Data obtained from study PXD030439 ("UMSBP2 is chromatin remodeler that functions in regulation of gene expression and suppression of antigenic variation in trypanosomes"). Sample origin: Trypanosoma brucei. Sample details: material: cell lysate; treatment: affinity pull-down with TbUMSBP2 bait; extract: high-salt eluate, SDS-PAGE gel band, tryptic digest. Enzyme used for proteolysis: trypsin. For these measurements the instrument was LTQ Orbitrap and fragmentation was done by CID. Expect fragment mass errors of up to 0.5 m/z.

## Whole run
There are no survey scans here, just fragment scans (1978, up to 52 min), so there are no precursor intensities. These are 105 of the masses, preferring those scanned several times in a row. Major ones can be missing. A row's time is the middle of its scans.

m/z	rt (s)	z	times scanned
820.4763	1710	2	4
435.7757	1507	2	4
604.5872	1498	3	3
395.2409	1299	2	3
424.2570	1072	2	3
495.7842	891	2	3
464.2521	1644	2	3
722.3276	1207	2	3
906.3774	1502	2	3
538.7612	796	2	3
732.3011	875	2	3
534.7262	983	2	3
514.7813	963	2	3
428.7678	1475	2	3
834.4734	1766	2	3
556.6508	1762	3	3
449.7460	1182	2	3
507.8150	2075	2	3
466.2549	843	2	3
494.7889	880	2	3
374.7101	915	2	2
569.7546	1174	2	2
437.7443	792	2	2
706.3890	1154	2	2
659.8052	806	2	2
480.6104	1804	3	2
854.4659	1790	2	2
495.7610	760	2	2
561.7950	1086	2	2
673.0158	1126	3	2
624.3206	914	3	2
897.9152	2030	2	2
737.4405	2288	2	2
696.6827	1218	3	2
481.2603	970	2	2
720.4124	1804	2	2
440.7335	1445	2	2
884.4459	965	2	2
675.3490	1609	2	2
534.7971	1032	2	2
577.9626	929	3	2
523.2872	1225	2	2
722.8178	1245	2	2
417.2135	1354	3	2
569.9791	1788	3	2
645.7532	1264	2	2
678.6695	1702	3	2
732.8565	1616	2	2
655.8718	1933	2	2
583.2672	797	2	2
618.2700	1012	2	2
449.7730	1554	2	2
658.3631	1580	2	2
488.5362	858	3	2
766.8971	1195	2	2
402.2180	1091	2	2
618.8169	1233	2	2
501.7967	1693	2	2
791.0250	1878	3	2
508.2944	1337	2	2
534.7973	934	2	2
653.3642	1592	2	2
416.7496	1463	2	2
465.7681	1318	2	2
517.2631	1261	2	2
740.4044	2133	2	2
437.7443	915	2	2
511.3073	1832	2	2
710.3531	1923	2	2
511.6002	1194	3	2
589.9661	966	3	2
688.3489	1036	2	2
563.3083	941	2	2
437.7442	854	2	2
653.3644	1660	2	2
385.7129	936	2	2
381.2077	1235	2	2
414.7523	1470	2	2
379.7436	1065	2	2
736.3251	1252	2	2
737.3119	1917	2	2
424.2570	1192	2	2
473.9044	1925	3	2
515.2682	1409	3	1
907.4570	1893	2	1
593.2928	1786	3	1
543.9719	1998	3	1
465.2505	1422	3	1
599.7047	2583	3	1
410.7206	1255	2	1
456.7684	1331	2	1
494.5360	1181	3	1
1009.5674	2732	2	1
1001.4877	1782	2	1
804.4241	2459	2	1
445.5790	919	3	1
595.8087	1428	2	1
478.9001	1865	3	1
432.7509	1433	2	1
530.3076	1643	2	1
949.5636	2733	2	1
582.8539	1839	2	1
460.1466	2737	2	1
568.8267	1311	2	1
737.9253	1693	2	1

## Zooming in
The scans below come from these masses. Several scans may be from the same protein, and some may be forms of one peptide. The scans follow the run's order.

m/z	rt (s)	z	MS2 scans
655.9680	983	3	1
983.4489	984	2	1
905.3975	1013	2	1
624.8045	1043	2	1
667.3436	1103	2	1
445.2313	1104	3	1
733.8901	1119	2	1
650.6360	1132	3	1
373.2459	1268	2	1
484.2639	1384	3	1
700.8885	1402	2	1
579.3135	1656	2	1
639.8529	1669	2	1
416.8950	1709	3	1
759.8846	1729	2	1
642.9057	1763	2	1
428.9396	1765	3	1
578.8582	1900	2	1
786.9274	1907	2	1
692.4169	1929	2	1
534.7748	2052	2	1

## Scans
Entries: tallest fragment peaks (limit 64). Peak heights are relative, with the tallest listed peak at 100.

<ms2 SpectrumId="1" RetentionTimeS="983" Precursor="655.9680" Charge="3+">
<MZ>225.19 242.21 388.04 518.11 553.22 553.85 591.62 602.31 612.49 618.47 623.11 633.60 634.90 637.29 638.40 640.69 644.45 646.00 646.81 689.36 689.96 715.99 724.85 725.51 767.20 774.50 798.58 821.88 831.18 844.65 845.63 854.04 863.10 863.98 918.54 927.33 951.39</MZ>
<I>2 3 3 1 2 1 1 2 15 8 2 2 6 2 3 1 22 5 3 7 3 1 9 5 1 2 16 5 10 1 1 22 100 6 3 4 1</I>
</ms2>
Ions assigned: 646.00 is y12²⁺; 689.36 is y13²⁺ +S; 724.85 is y14²⁺ +A; 798.58 is y15²⁺ +M(+15.99); 863.10 is y16²⁺ +E; 618.47 is y17³⁺ +Q; 242.21 is b2 +IQ; 854.04 is y16-H2O²⁺; 612.49 is y17-H2O³⁺; 225.19 is b2-NH3
Candidate peptides:
1. IQEM(+15.99)ASGQSEDGDEVAKR [almost certain, 99%]

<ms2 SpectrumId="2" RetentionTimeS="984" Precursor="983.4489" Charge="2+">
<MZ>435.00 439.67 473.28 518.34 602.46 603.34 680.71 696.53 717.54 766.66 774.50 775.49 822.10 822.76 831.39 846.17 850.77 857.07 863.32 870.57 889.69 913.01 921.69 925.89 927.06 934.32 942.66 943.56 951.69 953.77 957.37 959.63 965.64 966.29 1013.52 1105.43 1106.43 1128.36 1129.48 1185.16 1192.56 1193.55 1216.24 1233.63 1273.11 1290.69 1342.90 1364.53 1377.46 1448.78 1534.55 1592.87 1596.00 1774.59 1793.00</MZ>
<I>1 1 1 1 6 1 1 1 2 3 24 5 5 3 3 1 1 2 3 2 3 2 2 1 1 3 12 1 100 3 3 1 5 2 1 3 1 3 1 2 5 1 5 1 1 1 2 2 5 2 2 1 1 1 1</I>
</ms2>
Ions assigned: 602.46 is y5; 717.54 is y6 +D; 774.50 is y7 +G; 889.69 is y8 +D; 1105.43 is y10 +SE; 863.32 is y16²⁺; 1192.56 is b11; 603.34 is y5 iso1; 775.49 is y7 iso1; 1106.43 is y10 iso1; 1193.55 is b11 iso1
Candidate peptides:
1. IQEM(+15.99)ASGQSEDGDEVAKR [almost certain, 99%]

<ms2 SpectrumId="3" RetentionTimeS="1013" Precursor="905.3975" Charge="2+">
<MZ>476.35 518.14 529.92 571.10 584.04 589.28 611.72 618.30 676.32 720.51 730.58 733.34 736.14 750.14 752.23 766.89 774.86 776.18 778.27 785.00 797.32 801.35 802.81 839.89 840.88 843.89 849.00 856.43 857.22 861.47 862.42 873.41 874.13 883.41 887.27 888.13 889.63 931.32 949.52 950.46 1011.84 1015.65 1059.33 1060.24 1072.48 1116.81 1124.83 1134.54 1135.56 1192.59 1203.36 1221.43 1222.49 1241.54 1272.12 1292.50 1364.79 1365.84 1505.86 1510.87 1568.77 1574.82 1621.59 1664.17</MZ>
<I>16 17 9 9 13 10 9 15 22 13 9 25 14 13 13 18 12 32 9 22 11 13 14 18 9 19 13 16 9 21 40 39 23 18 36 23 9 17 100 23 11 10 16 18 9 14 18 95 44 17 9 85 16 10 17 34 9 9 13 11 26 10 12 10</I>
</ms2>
Relative to scan 2, this peptide measures about 156.10 Da lighter. Shared peaks include scan 2's b11. Moved by the same mass, divided by the ion's charge: scan 2's y7 to 618.30 (y6 here), y10 to 949.52 (y9 here), y16²⁺ to 785.00 (y15²⁺ here).
Ions assigned: 618.30 is y6; 862.42 is y8 +ED; 949.52 is y9 +S; 1134.54 is y11 +GQ; 1221.43 is y12 +S; 1292.50 is y13 +A; 720.51 is y14²⁺ +M(+15.99); 1568.77 is y15 +E; 785.00 is y15²⁺; 849.00 is y16²⁺ +Q; 518.14 is b4; 589.28 is b5 +A; 676.32 is b6 +S; 861.47 is b8 +GQ; 1192.59 is b11 +SED; 733.34 is y7 or b7; 950.46 is y9 iso1; 1135.56 is y11 iso1; 1222.49 is y12 iso1
Candidate peptides:
1. IQEM(+15.99)ASGQSEDGDEVAK [almost certain, 99%]

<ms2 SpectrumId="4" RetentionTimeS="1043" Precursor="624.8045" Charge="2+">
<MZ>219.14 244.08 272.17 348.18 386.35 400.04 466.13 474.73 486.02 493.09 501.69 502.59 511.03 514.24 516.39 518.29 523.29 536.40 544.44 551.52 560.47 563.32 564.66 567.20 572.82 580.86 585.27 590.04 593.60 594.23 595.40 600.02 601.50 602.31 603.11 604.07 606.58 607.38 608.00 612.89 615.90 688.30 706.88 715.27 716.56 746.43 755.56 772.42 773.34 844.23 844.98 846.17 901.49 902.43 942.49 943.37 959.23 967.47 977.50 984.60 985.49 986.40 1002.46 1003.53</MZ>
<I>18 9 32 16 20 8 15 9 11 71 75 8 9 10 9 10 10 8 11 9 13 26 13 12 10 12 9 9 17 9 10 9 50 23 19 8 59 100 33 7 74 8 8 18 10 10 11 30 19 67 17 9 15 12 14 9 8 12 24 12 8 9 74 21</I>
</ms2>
Ions assigned: 272.17 is y2 +PR; 386.35 is y3 +N; 544.44 is y5 +GT; 601.50 is y6 +G; 715.27 is y7 +N; 772.42 is y8 +G; 901.49 is y9 +E; 1002.46 is y10 +T; 501.69 is y10²⁺; 551.52 is y11²⁺ +V; 348.18 is b3 +FVT; 977.50 is b10; 688.30 is b7-NH3; 219.14 is a2; 615.90 is parent-H2O²⁺; 602.31 is y6 iso1; 773.34 is y8 iso1; 1003.53 is y10 iso1
Candidate peptides:
1. FVTEGNGGTNPR [almost certain, 99%]

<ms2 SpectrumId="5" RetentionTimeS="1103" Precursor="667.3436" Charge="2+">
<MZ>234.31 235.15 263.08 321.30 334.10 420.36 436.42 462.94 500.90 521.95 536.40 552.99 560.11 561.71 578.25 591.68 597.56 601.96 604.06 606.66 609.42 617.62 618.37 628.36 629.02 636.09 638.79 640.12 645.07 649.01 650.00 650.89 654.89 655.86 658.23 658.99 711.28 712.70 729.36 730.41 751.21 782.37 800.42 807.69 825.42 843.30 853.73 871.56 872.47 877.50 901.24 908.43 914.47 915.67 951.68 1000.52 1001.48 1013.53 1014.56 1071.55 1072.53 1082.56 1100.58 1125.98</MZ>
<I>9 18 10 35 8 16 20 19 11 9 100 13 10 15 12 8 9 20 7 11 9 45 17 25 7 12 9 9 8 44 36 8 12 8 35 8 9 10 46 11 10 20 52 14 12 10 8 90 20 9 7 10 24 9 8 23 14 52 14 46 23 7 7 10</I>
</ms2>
Ions assigned: 321.30 is y3 +SSK; 420.36 is y4 +V; 628.36 is y6 +HA; 729.36 is y7 +T; 800.42 is y8 +A; 871.56 is y9 +A; 436.42 is y9²⁺; 1000.52 is y10 +E; 500.90 is y10²⁺; 1071.55 is y11 +A; 536.40 is y11²⁺; 263.08 is b2 +VY; 334.10 is b3 +A; 843.30 is b8; 914.47 is b9 +A; 1013.53 is b10 +V; 1100.58 is b11 +S; 825.42 is b8-H2O; 1082.56 is b11-H2O; 235.15 is a2; 658.23 is parent-H2O²⁺; 730.41 is y7 iso1; 872.47 is y9 iso1; 915.67 is b9 iso1; 1001.48 is y10 iso1; 1014.56 is b10 iso1; 1072.53 is y11 iso1
Candidate peptides:
1. VYAEAATHAVSSK [almost certain, 99%]

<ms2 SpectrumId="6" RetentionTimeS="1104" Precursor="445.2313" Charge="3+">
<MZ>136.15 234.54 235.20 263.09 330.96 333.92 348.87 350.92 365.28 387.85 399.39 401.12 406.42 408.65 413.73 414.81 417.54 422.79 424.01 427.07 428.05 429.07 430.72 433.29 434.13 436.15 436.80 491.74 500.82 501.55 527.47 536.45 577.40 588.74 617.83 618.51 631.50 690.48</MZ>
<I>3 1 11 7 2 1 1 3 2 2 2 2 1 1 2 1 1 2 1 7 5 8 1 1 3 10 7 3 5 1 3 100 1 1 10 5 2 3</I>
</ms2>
The same neutral mass as scan 5, at another charge and at about the same time. Recurring here: that scan's b2, y9²⁺, y10²⁺ and y11²⁺.
Ions assigned: 436.15 is y9²⁺; 500.82 is y10²⁺ +E; 536.45 is y11²⁺ +A; 617.83 is y12²⁺ +Y; 263.09 is b2 +VY; 491.74 is y10-H2O²⁺; 527.47 is y11-H2O²⁺; 235.20 is a2; 136.15 is imm Y
Candidate peptides:
1. VYAEAATHAVSSK [almost certain, 99%]

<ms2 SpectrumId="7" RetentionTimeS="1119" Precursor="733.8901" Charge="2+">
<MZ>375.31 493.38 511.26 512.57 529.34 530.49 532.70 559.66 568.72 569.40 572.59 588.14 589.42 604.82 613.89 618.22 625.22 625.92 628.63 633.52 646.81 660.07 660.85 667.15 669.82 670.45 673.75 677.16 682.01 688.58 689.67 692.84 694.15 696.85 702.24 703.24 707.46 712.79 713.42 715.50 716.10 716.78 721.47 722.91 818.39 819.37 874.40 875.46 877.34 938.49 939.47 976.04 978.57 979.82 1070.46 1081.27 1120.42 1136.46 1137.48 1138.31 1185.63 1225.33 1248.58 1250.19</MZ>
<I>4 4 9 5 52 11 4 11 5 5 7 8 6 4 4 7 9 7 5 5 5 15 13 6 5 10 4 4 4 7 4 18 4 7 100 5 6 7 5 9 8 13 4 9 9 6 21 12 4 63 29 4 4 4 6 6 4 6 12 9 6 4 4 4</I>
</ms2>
Ions assigned: 529.34 is y5; 938.49 is b7; 1136.46 is b9 +PT; 625.22 is b10²⁺ +L; 511.26 is y5-H2O; 530.49 is y5 iso1; 939.47 is b7 iso1
Candidate peptides:
1. IKDYM(+15.99)RDPTLAK [almost certain, 99%]

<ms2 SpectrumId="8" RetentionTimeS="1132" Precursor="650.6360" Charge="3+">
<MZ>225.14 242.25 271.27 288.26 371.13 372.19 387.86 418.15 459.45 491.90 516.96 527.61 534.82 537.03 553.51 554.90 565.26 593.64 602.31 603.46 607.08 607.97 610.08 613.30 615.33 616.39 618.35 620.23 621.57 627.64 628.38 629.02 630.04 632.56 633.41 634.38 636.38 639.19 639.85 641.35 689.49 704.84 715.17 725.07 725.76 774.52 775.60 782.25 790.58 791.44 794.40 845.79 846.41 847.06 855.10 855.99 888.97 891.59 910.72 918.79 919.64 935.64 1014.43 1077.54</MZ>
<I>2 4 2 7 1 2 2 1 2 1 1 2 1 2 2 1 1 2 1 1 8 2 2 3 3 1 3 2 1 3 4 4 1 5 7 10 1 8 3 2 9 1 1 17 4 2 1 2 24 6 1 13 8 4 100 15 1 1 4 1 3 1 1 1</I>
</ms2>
Relative to scan 1, this peptide measures about 16.00 Da lighter. The peaks in common include scan 1's b2, y13²⁺ and y14²⁺. Shifted by that mass, divided by the ion's charge: that scan's y15²⁺ to 790.58, y16²⁺ to 855.10.
Ions assigned: 774.52 is y7; 387.86 is y7²⁺; 689.49 is y13²⁺; 725.07 is y14²⁺ +A; 790.58 is y15²⁺ +M; 855.10 is y16²⁺ +E; 242.25 is b2 +IQ; 845.79 is y16-H2O²⁺; 607.08 is y17-H2O³⁺; 225.14 is b2-NH3; 775.60 is y7 iso1
Candidate peptides:
1. IQEMASGQSEDGDEVAKR [almost certain, 99%]

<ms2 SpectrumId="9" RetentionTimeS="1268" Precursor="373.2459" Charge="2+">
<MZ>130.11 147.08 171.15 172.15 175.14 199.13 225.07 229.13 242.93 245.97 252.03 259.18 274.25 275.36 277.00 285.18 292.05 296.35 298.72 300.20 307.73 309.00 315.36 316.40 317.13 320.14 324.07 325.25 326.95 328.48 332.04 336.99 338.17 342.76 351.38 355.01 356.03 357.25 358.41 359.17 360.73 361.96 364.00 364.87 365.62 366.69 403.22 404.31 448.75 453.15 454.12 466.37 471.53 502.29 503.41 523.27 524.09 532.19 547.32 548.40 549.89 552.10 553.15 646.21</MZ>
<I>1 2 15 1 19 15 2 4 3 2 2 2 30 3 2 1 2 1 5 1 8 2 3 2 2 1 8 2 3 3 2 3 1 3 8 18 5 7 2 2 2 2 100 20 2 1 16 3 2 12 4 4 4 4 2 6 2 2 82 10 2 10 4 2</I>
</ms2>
Ions assigned: none
Candidate peptides: unidentified

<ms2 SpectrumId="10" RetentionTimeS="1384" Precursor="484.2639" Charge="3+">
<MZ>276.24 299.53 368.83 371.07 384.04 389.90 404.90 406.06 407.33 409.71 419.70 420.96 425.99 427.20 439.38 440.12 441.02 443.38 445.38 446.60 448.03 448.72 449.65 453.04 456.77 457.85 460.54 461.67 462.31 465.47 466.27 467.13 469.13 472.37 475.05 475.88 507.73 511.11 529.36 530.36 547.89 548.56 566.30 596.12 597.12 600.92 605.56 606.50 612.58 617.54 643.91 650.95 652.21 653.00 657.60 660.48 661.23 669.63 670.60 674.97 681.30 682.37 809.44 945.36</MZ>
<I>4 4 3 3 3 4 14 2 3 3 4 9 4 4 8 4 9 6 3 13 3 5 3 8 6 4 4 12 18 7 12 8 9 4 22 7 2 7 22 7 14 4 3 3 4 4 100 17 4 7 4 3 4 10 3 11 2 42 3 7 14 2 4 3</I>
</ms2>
Ions assigned: 529.36 is y5; 466.27 is y8²⁺ +MRD; 547.89 is y9²⁺ +Y; 605.56 is y10²⁺ +D; 669.63 is y11²⁺ +K; 446.60 is y11³⁺; 461.67 is b7²⁺; 653.00 is b11²⁺; 660.48 is y11-H2O²⁺; 530.36 is y5 iso1
Candidate peptides:
1. IKDYMRDPTLAK [almost certain, 99%]

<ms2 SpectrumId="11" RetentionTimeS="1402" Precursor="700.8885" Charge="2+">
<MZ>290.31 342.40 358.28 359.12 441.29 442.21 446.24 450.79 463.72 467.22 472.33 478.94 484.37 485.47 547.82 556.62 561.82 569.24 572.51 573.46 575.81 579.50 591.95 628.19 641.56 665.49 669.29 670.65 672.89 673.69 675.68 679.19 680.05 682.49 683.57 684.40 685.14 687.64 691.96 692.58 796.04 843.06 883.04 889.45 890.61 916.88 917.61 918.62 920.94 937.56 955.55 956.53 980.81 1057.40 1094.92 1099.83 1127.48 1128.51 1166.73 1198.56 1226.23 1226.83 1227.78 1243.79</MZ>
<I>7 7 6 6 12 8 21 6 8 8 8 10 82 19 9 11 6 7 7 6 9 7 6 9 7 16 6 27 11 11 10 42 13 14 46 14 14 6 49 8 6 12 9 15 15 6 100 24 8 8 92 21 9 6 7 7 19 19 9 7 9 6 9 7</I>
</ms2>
Ions assigned: 484.37 is y4; 955.55 is y9; 556.62 is y10²⁺ +R; 591.95 is y11²⁺ +A; 665.49 is y12²⁺ +F; 290.31 is b3 +AFA; 446.24 is b4 +R; 917.61 is b9; 1127.48 is b11 +PI; 1226.83 is b12 +V; 937.56 is y9-H2O; 669.29 is b7-H2O; 889.45 is a9; 691.96 is parent-H2O²⁺; 485.47 is y4 iso1; 918.62 is b9 iso1; 956.53 is y9 iso1
Candidate peptides:
1. AFARPSGTEPIVR [almost certain, 98%]

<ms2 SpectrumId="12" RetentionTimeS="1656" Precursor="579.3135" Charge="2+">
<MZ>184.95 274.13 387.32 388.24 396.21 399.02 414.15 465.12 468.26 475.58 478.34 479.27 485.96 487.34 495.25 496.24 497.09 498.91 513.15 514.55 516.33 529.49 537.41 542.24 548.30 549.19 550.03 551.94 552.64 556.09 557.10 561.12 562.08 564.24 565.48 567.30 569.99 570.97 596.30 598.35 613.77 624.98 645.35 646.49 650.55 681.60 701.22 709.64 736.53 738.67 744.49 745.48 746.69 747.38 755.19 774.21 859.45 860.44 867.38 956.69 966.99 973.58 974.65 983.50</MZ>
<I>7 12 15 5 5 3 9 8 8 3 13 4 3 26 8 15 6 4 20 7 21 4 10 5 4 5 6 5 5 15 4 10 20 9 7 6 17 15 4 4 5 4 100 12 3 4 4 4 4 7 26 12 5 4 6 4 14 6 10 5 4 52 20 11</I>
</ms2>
Ions assigned: 274.13 is y2 +VR; 387.32 is y3 +I; 516.33 is y4 +E; 645.35 is y5 +E; 744.49 is y6 +V; 859.45 is y7 +D; 973.58 is y8 +N; 487.34 is y8²⁺; 414.15 is b4; 513.15 is b5 +V; 983.50 is b9; 478.34 is y8-H2O²⁺; 396.21 is b4-H2O; 495.25 is b5-H2O; 496.24 is b5-NH3; 867.38 is b8-NH3; 388.24 is y3 iso1; 497.09 is b5-NH3 iso1; 646.49 is y5 iso1; 745.48 is y6 iso1; 860.44 is y7 iso1; 974.65 is y8 iso1
Candidate peptides:
1. LANDVEEIVR [almost certain, 99%]

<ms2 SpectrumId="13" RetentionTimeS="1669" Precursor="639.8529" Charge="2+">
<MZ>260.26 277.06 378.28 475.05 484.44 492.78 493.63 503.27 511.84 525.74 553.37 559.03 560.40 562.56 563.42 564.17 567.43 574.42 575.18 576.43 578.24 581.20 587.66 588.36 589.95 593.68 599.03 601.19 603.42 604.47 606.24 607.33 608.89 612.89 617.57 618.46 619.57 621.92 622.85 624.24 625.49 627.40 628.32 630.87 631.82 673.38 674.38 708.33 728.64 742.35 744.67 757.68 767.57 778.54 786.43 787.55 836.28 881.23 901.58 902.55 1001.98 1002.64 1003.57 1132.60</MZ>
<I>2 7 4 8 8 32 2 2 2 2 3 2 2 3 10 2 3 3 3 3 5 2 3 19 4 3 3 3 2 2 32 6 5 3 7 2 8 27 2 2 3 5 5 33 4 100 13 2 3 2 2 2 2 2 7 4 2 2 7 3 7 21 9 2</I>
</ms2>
Ions assigned: 576.43 is y5; 673.38 is y6 +P; 786.43 is y7 +I; 901.58 is y8 +D; 1002.64 is y9 +T; 277.06 is b2 +LY; 378.28 is b3 +T; 606.24 is b5 +DI; 1132.60 is b10; 475.05 is b4-H2O; 588.36 is b5-H2O; 578.24 is a5; 630.87 is parent-H2O²⁺; 607.33 is b5 iso1; 674.38 is y6 iso1; 787.55 is y7 iso1; 902.55 is y8 iso1; 1003.57 is y9 iso1
Candidate peptides:
1. LYTDIPSTQLK [almost certain, 99%]

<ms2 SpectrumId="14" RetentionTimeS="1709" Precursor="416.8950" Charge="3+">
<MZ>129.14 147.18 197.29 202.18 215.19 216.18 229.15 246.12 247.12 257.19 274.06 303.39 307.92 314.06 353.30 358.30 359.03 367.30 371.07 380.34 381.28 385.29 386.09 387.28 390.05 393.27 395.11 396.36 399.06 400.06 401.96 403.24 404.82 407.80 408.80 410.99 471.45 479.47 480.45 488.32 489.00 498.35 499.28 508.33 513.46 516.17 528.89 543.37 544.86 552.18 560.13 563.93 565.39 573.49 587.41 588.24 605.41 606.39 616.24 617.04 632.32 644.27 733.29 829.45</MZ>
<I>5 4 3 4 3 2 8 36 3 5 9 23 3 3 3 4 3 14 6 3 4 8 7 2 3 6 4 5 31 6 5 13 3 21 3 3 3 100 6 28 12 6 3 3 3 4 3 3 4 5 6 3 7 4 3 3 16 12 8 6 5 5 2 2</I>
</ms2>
Ions assigned: 147.18 is y1 +K; 393.27 is y3 +FV; 508.33 is y4 +D; 605.41 is y5 +P; 303.39 is y5²⁺; 367.30 is y6²⁺ +K; 544.86 is y9²⁺ +IEI; 274.06 is b2 +C(+57.02)I; 403.24 is b3 +E; 516.17 is b4 +I; 644.27 is b5 +K; 479.47 is y8-H2O²⁺; 246.12 is y2 or a2; 488.32 is y8²⁺ or a4
Candidate peptides:
1. C(+57.02)IEIKPDFVK [almost certain, 99%]

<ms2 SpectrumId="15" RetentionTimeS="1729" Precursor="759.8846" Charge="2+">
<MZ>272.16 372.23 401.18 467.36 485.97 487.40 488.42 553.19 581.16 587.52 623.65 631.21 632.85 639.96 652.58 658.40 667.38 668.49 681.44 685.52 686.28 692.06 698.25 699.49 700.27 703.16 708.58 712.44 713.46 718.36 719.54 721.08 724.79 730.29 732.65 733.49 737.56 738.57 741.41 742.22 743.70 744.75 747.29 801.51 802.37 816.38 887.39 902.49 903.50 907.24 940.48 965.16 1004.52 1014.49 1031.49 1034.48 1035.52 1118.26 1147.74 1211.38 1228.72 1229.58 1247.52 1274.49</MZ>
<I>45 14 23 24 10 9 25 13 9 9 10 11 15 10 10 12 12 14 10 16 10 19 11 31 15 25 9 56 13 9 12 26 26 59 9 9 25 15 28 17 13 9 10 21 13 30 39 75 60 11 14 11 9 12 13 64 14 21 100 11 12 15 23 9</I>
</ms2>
Ions assigned: 272.16 is y2 +PR; 401.18 is y3 +E; 816.38 is y7; 887.39 is y8 +A; 1034.48 is y9 +F; 1147.74 is y10 +I; 372.23 is b4; 1031.49 is b10; 1247.52 is b12 +SE; 1014.49 is b10-NH3; 1229.58 is b12-H2O or y11-NH3; 1035.52 is y9 iso1
Candidate peptides:
1. NTGVIFANDVSEPR [almost certain, 99%]

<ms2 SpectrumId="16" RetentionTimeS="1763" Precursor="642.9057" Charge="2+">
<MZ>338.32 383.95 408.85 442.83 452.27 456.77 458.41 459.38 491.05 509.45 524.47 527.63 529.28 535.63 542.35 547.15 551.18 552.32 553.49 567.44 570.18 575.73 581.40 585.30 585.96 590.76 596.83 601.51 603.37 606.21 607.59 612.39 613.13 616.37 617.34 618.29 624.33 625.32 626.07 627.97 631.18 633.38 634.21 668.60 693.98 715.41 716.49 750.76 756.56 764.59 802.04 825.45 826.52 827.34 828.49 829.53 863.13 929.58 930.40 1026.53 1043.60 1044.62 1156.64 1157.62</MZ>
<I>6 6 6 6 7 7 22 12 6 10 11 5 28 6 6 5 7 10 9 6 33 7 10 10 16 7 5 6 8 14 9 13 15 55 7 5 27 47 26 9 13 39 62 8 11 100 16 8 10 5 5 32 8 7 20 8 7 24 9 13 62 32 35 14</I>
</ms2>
Ions assigned: 458.41 is y4; 529.28 is y5 +A; 616.37 is y6 +S; 715.41 is y7 +V; 828.49 is y8 +L; 929.58 is y9 +T; 1043.60 is y10 +N; 1156.64 is y11 +I; 756.56 is b7; 1026.53 is y10-NH3; 338.32 is b3-H2O; 552.32 is b5-H2O; 542.35 is a5; 634.21 is parent-H2O²⁺; 617.34 is y6 iso1; 716.49 is y7 iso1; 829.53 is y8 iso1; 930.40 is y9 iso1; 1044.62 is y10 iso1; 1157.62 is y11 iso1
Candidate peptides:
1. KINTLVSAGIIR [almost certain, 99%]

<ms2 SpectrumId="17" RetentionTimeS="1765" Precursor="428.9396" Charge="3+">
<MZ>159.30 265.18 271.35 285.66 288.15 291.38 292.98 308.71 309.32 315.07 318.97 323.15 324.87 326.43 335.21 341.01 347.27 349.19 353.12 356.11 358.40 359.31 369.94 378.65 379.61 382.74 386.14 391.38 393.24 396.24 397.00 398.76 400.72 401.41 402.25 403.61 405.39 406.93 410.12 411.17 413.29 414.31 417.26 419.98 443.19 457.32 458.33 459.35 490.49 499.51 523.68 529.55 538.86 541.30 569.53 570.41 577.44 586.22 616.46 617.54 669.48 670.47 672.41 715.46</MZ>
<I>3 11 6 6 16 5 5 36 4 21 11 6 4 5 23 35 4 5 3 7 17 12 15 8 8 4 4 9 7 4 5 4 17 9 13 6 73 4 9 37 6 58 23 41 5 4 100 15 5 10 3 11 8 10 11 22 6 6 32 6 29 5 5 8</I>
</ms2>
The same neutral mass as scan 16, in a different charge state and at about the same time. Recurring here: that scan's y4, y6 and y7.
Ions assigned: 288.15 is y2 +IR; 401.41 is y3 +I; 458.33 is y4 +G; 265.18 is y5²⁺ +A; 616.46 is y6 +S; 308.71 is y6²⁺; 715.46 is y7 +V; 358.40 is y7²⁺; 457.32 is b4; 570.41 is b5 +L; 669.48 is b6 +V; 335.21 is b6²⁺; 378.65 is b7²⁺ +S; 414.31 is b8²⁺ +A; 499.51 is b10²⁺ +GI; 369.94 is b7-H2O²⁺; 405.39 is b8-H2O²⁺; 459.35 is y4 iso1; 617.54 is y6 iso1; 670.47 is b6 iso1
Candidate peptides:
1. KINTLVSAGIIR [almost certain, 98%]

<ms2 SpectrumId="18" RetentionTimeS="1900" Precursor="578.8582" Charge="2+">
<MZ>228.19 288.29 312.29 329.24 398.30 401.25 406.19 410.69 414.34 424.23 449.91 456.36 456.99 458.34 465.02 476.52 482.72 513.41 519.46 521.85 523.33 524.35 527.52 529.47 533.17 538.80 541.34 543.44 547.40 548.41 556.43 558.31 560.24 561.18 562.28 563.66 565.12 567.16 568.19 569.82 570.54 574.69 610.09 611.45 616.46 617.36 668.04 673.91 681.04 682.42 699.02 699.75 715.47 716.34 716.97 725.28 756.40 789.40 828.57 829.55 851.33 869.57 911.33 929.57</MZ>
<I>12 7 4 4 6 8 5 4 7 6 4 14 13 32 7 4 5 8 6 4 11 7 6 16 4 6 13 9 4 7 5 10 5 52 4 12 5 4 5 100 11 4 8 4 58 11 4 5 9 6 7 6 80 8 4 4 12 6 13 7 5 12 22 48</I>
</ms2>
Against scan 16, this peptide measures about 128.10 Da lighter. Recurring here: scan 16's y4, y5, y6, y7, y8 and y9.
Ions assigned: 288.29 is y2 +IR; 401.25 is y3 +I; 458.34 is y4 +G; 529.47 is y5 +A; 616.46 is y6 +S; 715.47 is y7 +V; 828.57 is y8 +L; 929.57 is y9 +T; 228.19 is b2 +IN; 329.24 is b3 +T; 541.34 is b5 +LV; 756.40 is b8 +SAG; 869.57 is b9 +I; 456.36 is y9-H2O²⁺; 312.29 is b3-NH3; 424.23 is b4-H2O; 523.33 is b5-H2O; 611.45 is b6-NH3; 682.42 is b7-NH3; 414.34 is a4; 513.41 is a5 or y10-H2O²⁺; 569.82 is parent-H2O²⁺; 617.36 is y6 iso1; 716.34 is y7 iso1; 829.55 is y8 iso1
Candidate peptides:
1. INTLVSAGIIR [almost certain, 99%]

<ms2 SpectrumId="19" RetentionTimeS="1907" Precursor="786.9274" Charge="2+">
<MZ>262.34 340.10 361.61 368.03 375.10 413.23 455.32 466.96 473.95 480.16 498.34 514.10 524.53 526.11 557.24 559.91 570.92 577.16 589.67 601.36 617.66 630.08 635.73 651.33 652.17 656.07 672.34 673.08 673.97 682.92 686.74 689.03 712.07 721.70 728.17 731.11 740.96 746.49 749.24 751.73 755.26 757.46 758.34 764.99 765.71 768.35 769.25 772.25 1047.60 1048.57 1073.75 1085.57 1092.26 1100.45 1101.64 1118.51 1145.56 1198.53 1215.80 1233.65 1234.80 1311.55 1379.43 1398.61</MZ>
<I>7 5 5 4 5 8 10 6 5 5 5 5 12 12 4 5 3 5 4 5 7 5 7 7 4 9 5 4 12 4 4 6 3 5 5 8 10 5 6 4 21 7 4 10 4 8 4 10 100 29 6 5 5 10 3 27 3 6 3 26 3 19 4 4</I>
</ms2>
Ions assigned: 262.34 is y2 +SR; 375.10 is y3 +I; 1047.60 is y10; 524.53 is y10²⁺; 1118.51 is y11 +A; 559.91 is y11²⁺; 1233.65 is y12 +D; 673.97 is y13²⁺ +L; 340.10 is b3 +ILL; 455.32 is b4 +D; 526.11 is b5 +A; 1085.57 is b11; 1198.53 is b12 +I; 1311.55 is b13 +I; 1398.61 is b14 +S; 672.34 is y7-NH3; 1100.45 is y11-H2O; 498.34 is a5; 1048.57 is y10 iso1; 1234.80 is y12 iso1
Candidate peptides:
1. ILLDAPC(+57.02)TGSGIISR [almost certain, 99%]

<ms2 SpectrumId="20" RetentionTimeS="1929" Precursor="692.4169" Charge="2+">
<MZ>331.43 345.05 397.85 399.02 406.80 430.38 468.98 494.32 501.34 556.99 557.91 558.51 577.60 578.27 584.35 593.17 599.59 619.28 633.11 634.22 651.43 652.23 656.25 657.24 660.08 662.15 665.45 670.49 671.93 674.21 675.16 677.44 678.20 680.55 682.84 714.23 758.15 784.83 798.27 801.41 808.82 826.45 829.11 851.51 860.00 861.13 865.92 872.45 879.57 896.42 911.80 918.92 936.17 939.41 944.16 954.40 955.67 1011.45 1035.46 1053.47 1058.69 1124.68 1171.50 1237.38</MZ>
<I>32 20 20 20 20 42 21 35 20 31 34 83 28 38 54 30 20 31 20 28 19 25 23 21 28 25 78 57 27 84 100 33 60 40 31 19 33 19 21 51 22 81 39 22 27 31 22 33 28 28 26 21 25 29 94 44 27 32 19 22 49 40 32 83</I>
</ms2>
Ions assigned: 331.43 is y3 +ALK; 430.38 is y4 +V; 501.34 is y5 +A; 558.51 is y6 +G; 714.23 is y8 +GV; 801.41 is y9 +S; 872.45 is y10 +A; 1058.69 is y12 +DA; 1171.50 is y13 +I; 670.49 is b7; 826.45 is b9 +GV; 954.40 is b11 +GA; 1053.47 is b12 +V; 1124.68 is b13 +A; 494.32 is b5-H2O; 652.23 is b7-H2O; 1035.46 is b12-H2O
Candidate peptides:
1. IVIDAASGVGAVALK [almost certain, 99%]

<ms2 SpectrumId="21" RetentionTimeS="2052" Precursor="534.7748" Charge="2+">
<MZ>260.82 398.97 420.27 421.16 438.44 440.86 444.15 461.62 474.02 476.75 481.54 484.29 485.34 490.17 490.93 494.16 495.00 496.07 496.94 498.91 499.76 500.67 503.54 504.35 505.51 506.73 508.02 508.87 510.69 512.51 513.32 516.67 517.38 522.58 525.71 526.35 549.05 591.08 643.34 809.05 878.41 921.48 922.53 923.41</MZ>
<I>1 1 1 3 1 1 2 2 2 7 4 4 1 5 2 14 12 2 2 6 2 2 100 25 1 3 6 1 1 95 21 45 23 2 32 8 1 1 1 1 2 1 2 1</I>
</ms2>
Ions assigned: none
Candidate peptides: unidentified

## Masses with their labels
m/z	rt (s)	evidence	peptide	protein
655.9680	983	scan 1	IQEM(+15.99)ASGQSEDGDEVAKR	Tb05.26K5.210
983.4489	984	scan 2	IQEM(+15.99)ASGQSEDGDEVAKR	Tb05.26K5.210
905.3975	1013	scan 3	IQEM(+15.99)ASGQSEDGDEVAK	Tb05.26K5.210
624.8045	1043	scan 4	FVTEGNGGTNPR	Tb08.25L8.80
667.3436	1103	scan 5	VYAEAATHAVSSK	Tb08.25L8.80
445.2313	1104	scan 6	VYAEAATHAVSSK	Tb08.25L8.80
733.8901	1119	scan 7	IKDYM(+15.99)RDPTLAK	Tb05.26K5.210
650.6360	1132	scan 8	IQEMASGQSEDGDEVAKR	Tb05.26K5.210
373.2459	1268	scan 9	not assigned	-
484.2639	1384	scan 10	IKDYMRDPTLAK	Tb05.26K5.210
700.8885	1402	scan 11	AFARPSGTEPIVR	Tb08.25L8.80
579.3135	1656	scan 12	LANDVEEIVR	Tb08.25L8.80
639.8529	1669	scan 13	LYTDIPSTQLK	Tb08.25L8.80
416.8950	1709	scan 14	C(+57.02)IEIKPDFVK	Tb05.26K5.210
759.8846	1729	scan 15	NTGVIFANDVSEPR	Tb04.30O21.90
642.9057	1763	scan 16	KINTLVSAGIIR	Tb05.26K5.210
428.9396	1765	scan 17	KINTLVSAGIIR	Tb05.26K5.210
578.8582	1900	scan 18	INTLVSAGIIR	Tb05.26K5.210
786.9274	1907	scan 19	ILLDAPC(+57.02)TGSGIISR	Tb04.30O21.90
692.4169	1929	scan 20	IVIDAASGVGAVALK	Tb08.25L8.80
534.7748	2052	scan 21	not assigned	-

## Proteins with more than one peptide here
- Scans 1, 2, 3, 7, 8, 10, 14, 16, 17 and 18: 6 peptides of Stress-induced protein sti1, putative (Tb05.26K5.210, Q57ZX0). These scans cover residues 422-431, 477-494 and 524-547 of its 550 residues.
- Scans 4, 5, 6, 11, 12, 13 and 20: 6 peptides of Phosphoacetylglucosamine mutase (Tb08.25L8.80, Q57XH7). These scans cover residues 232-243, 248-262, 503-513 and 561-596 of its 602 residues.
- Scans 15 and 19: 2 peptides of Nucleolar protein, putative (Tb04.30O21.90, Q583H8). These scans cover residues 280-293 and 329-343 of its 525 residues.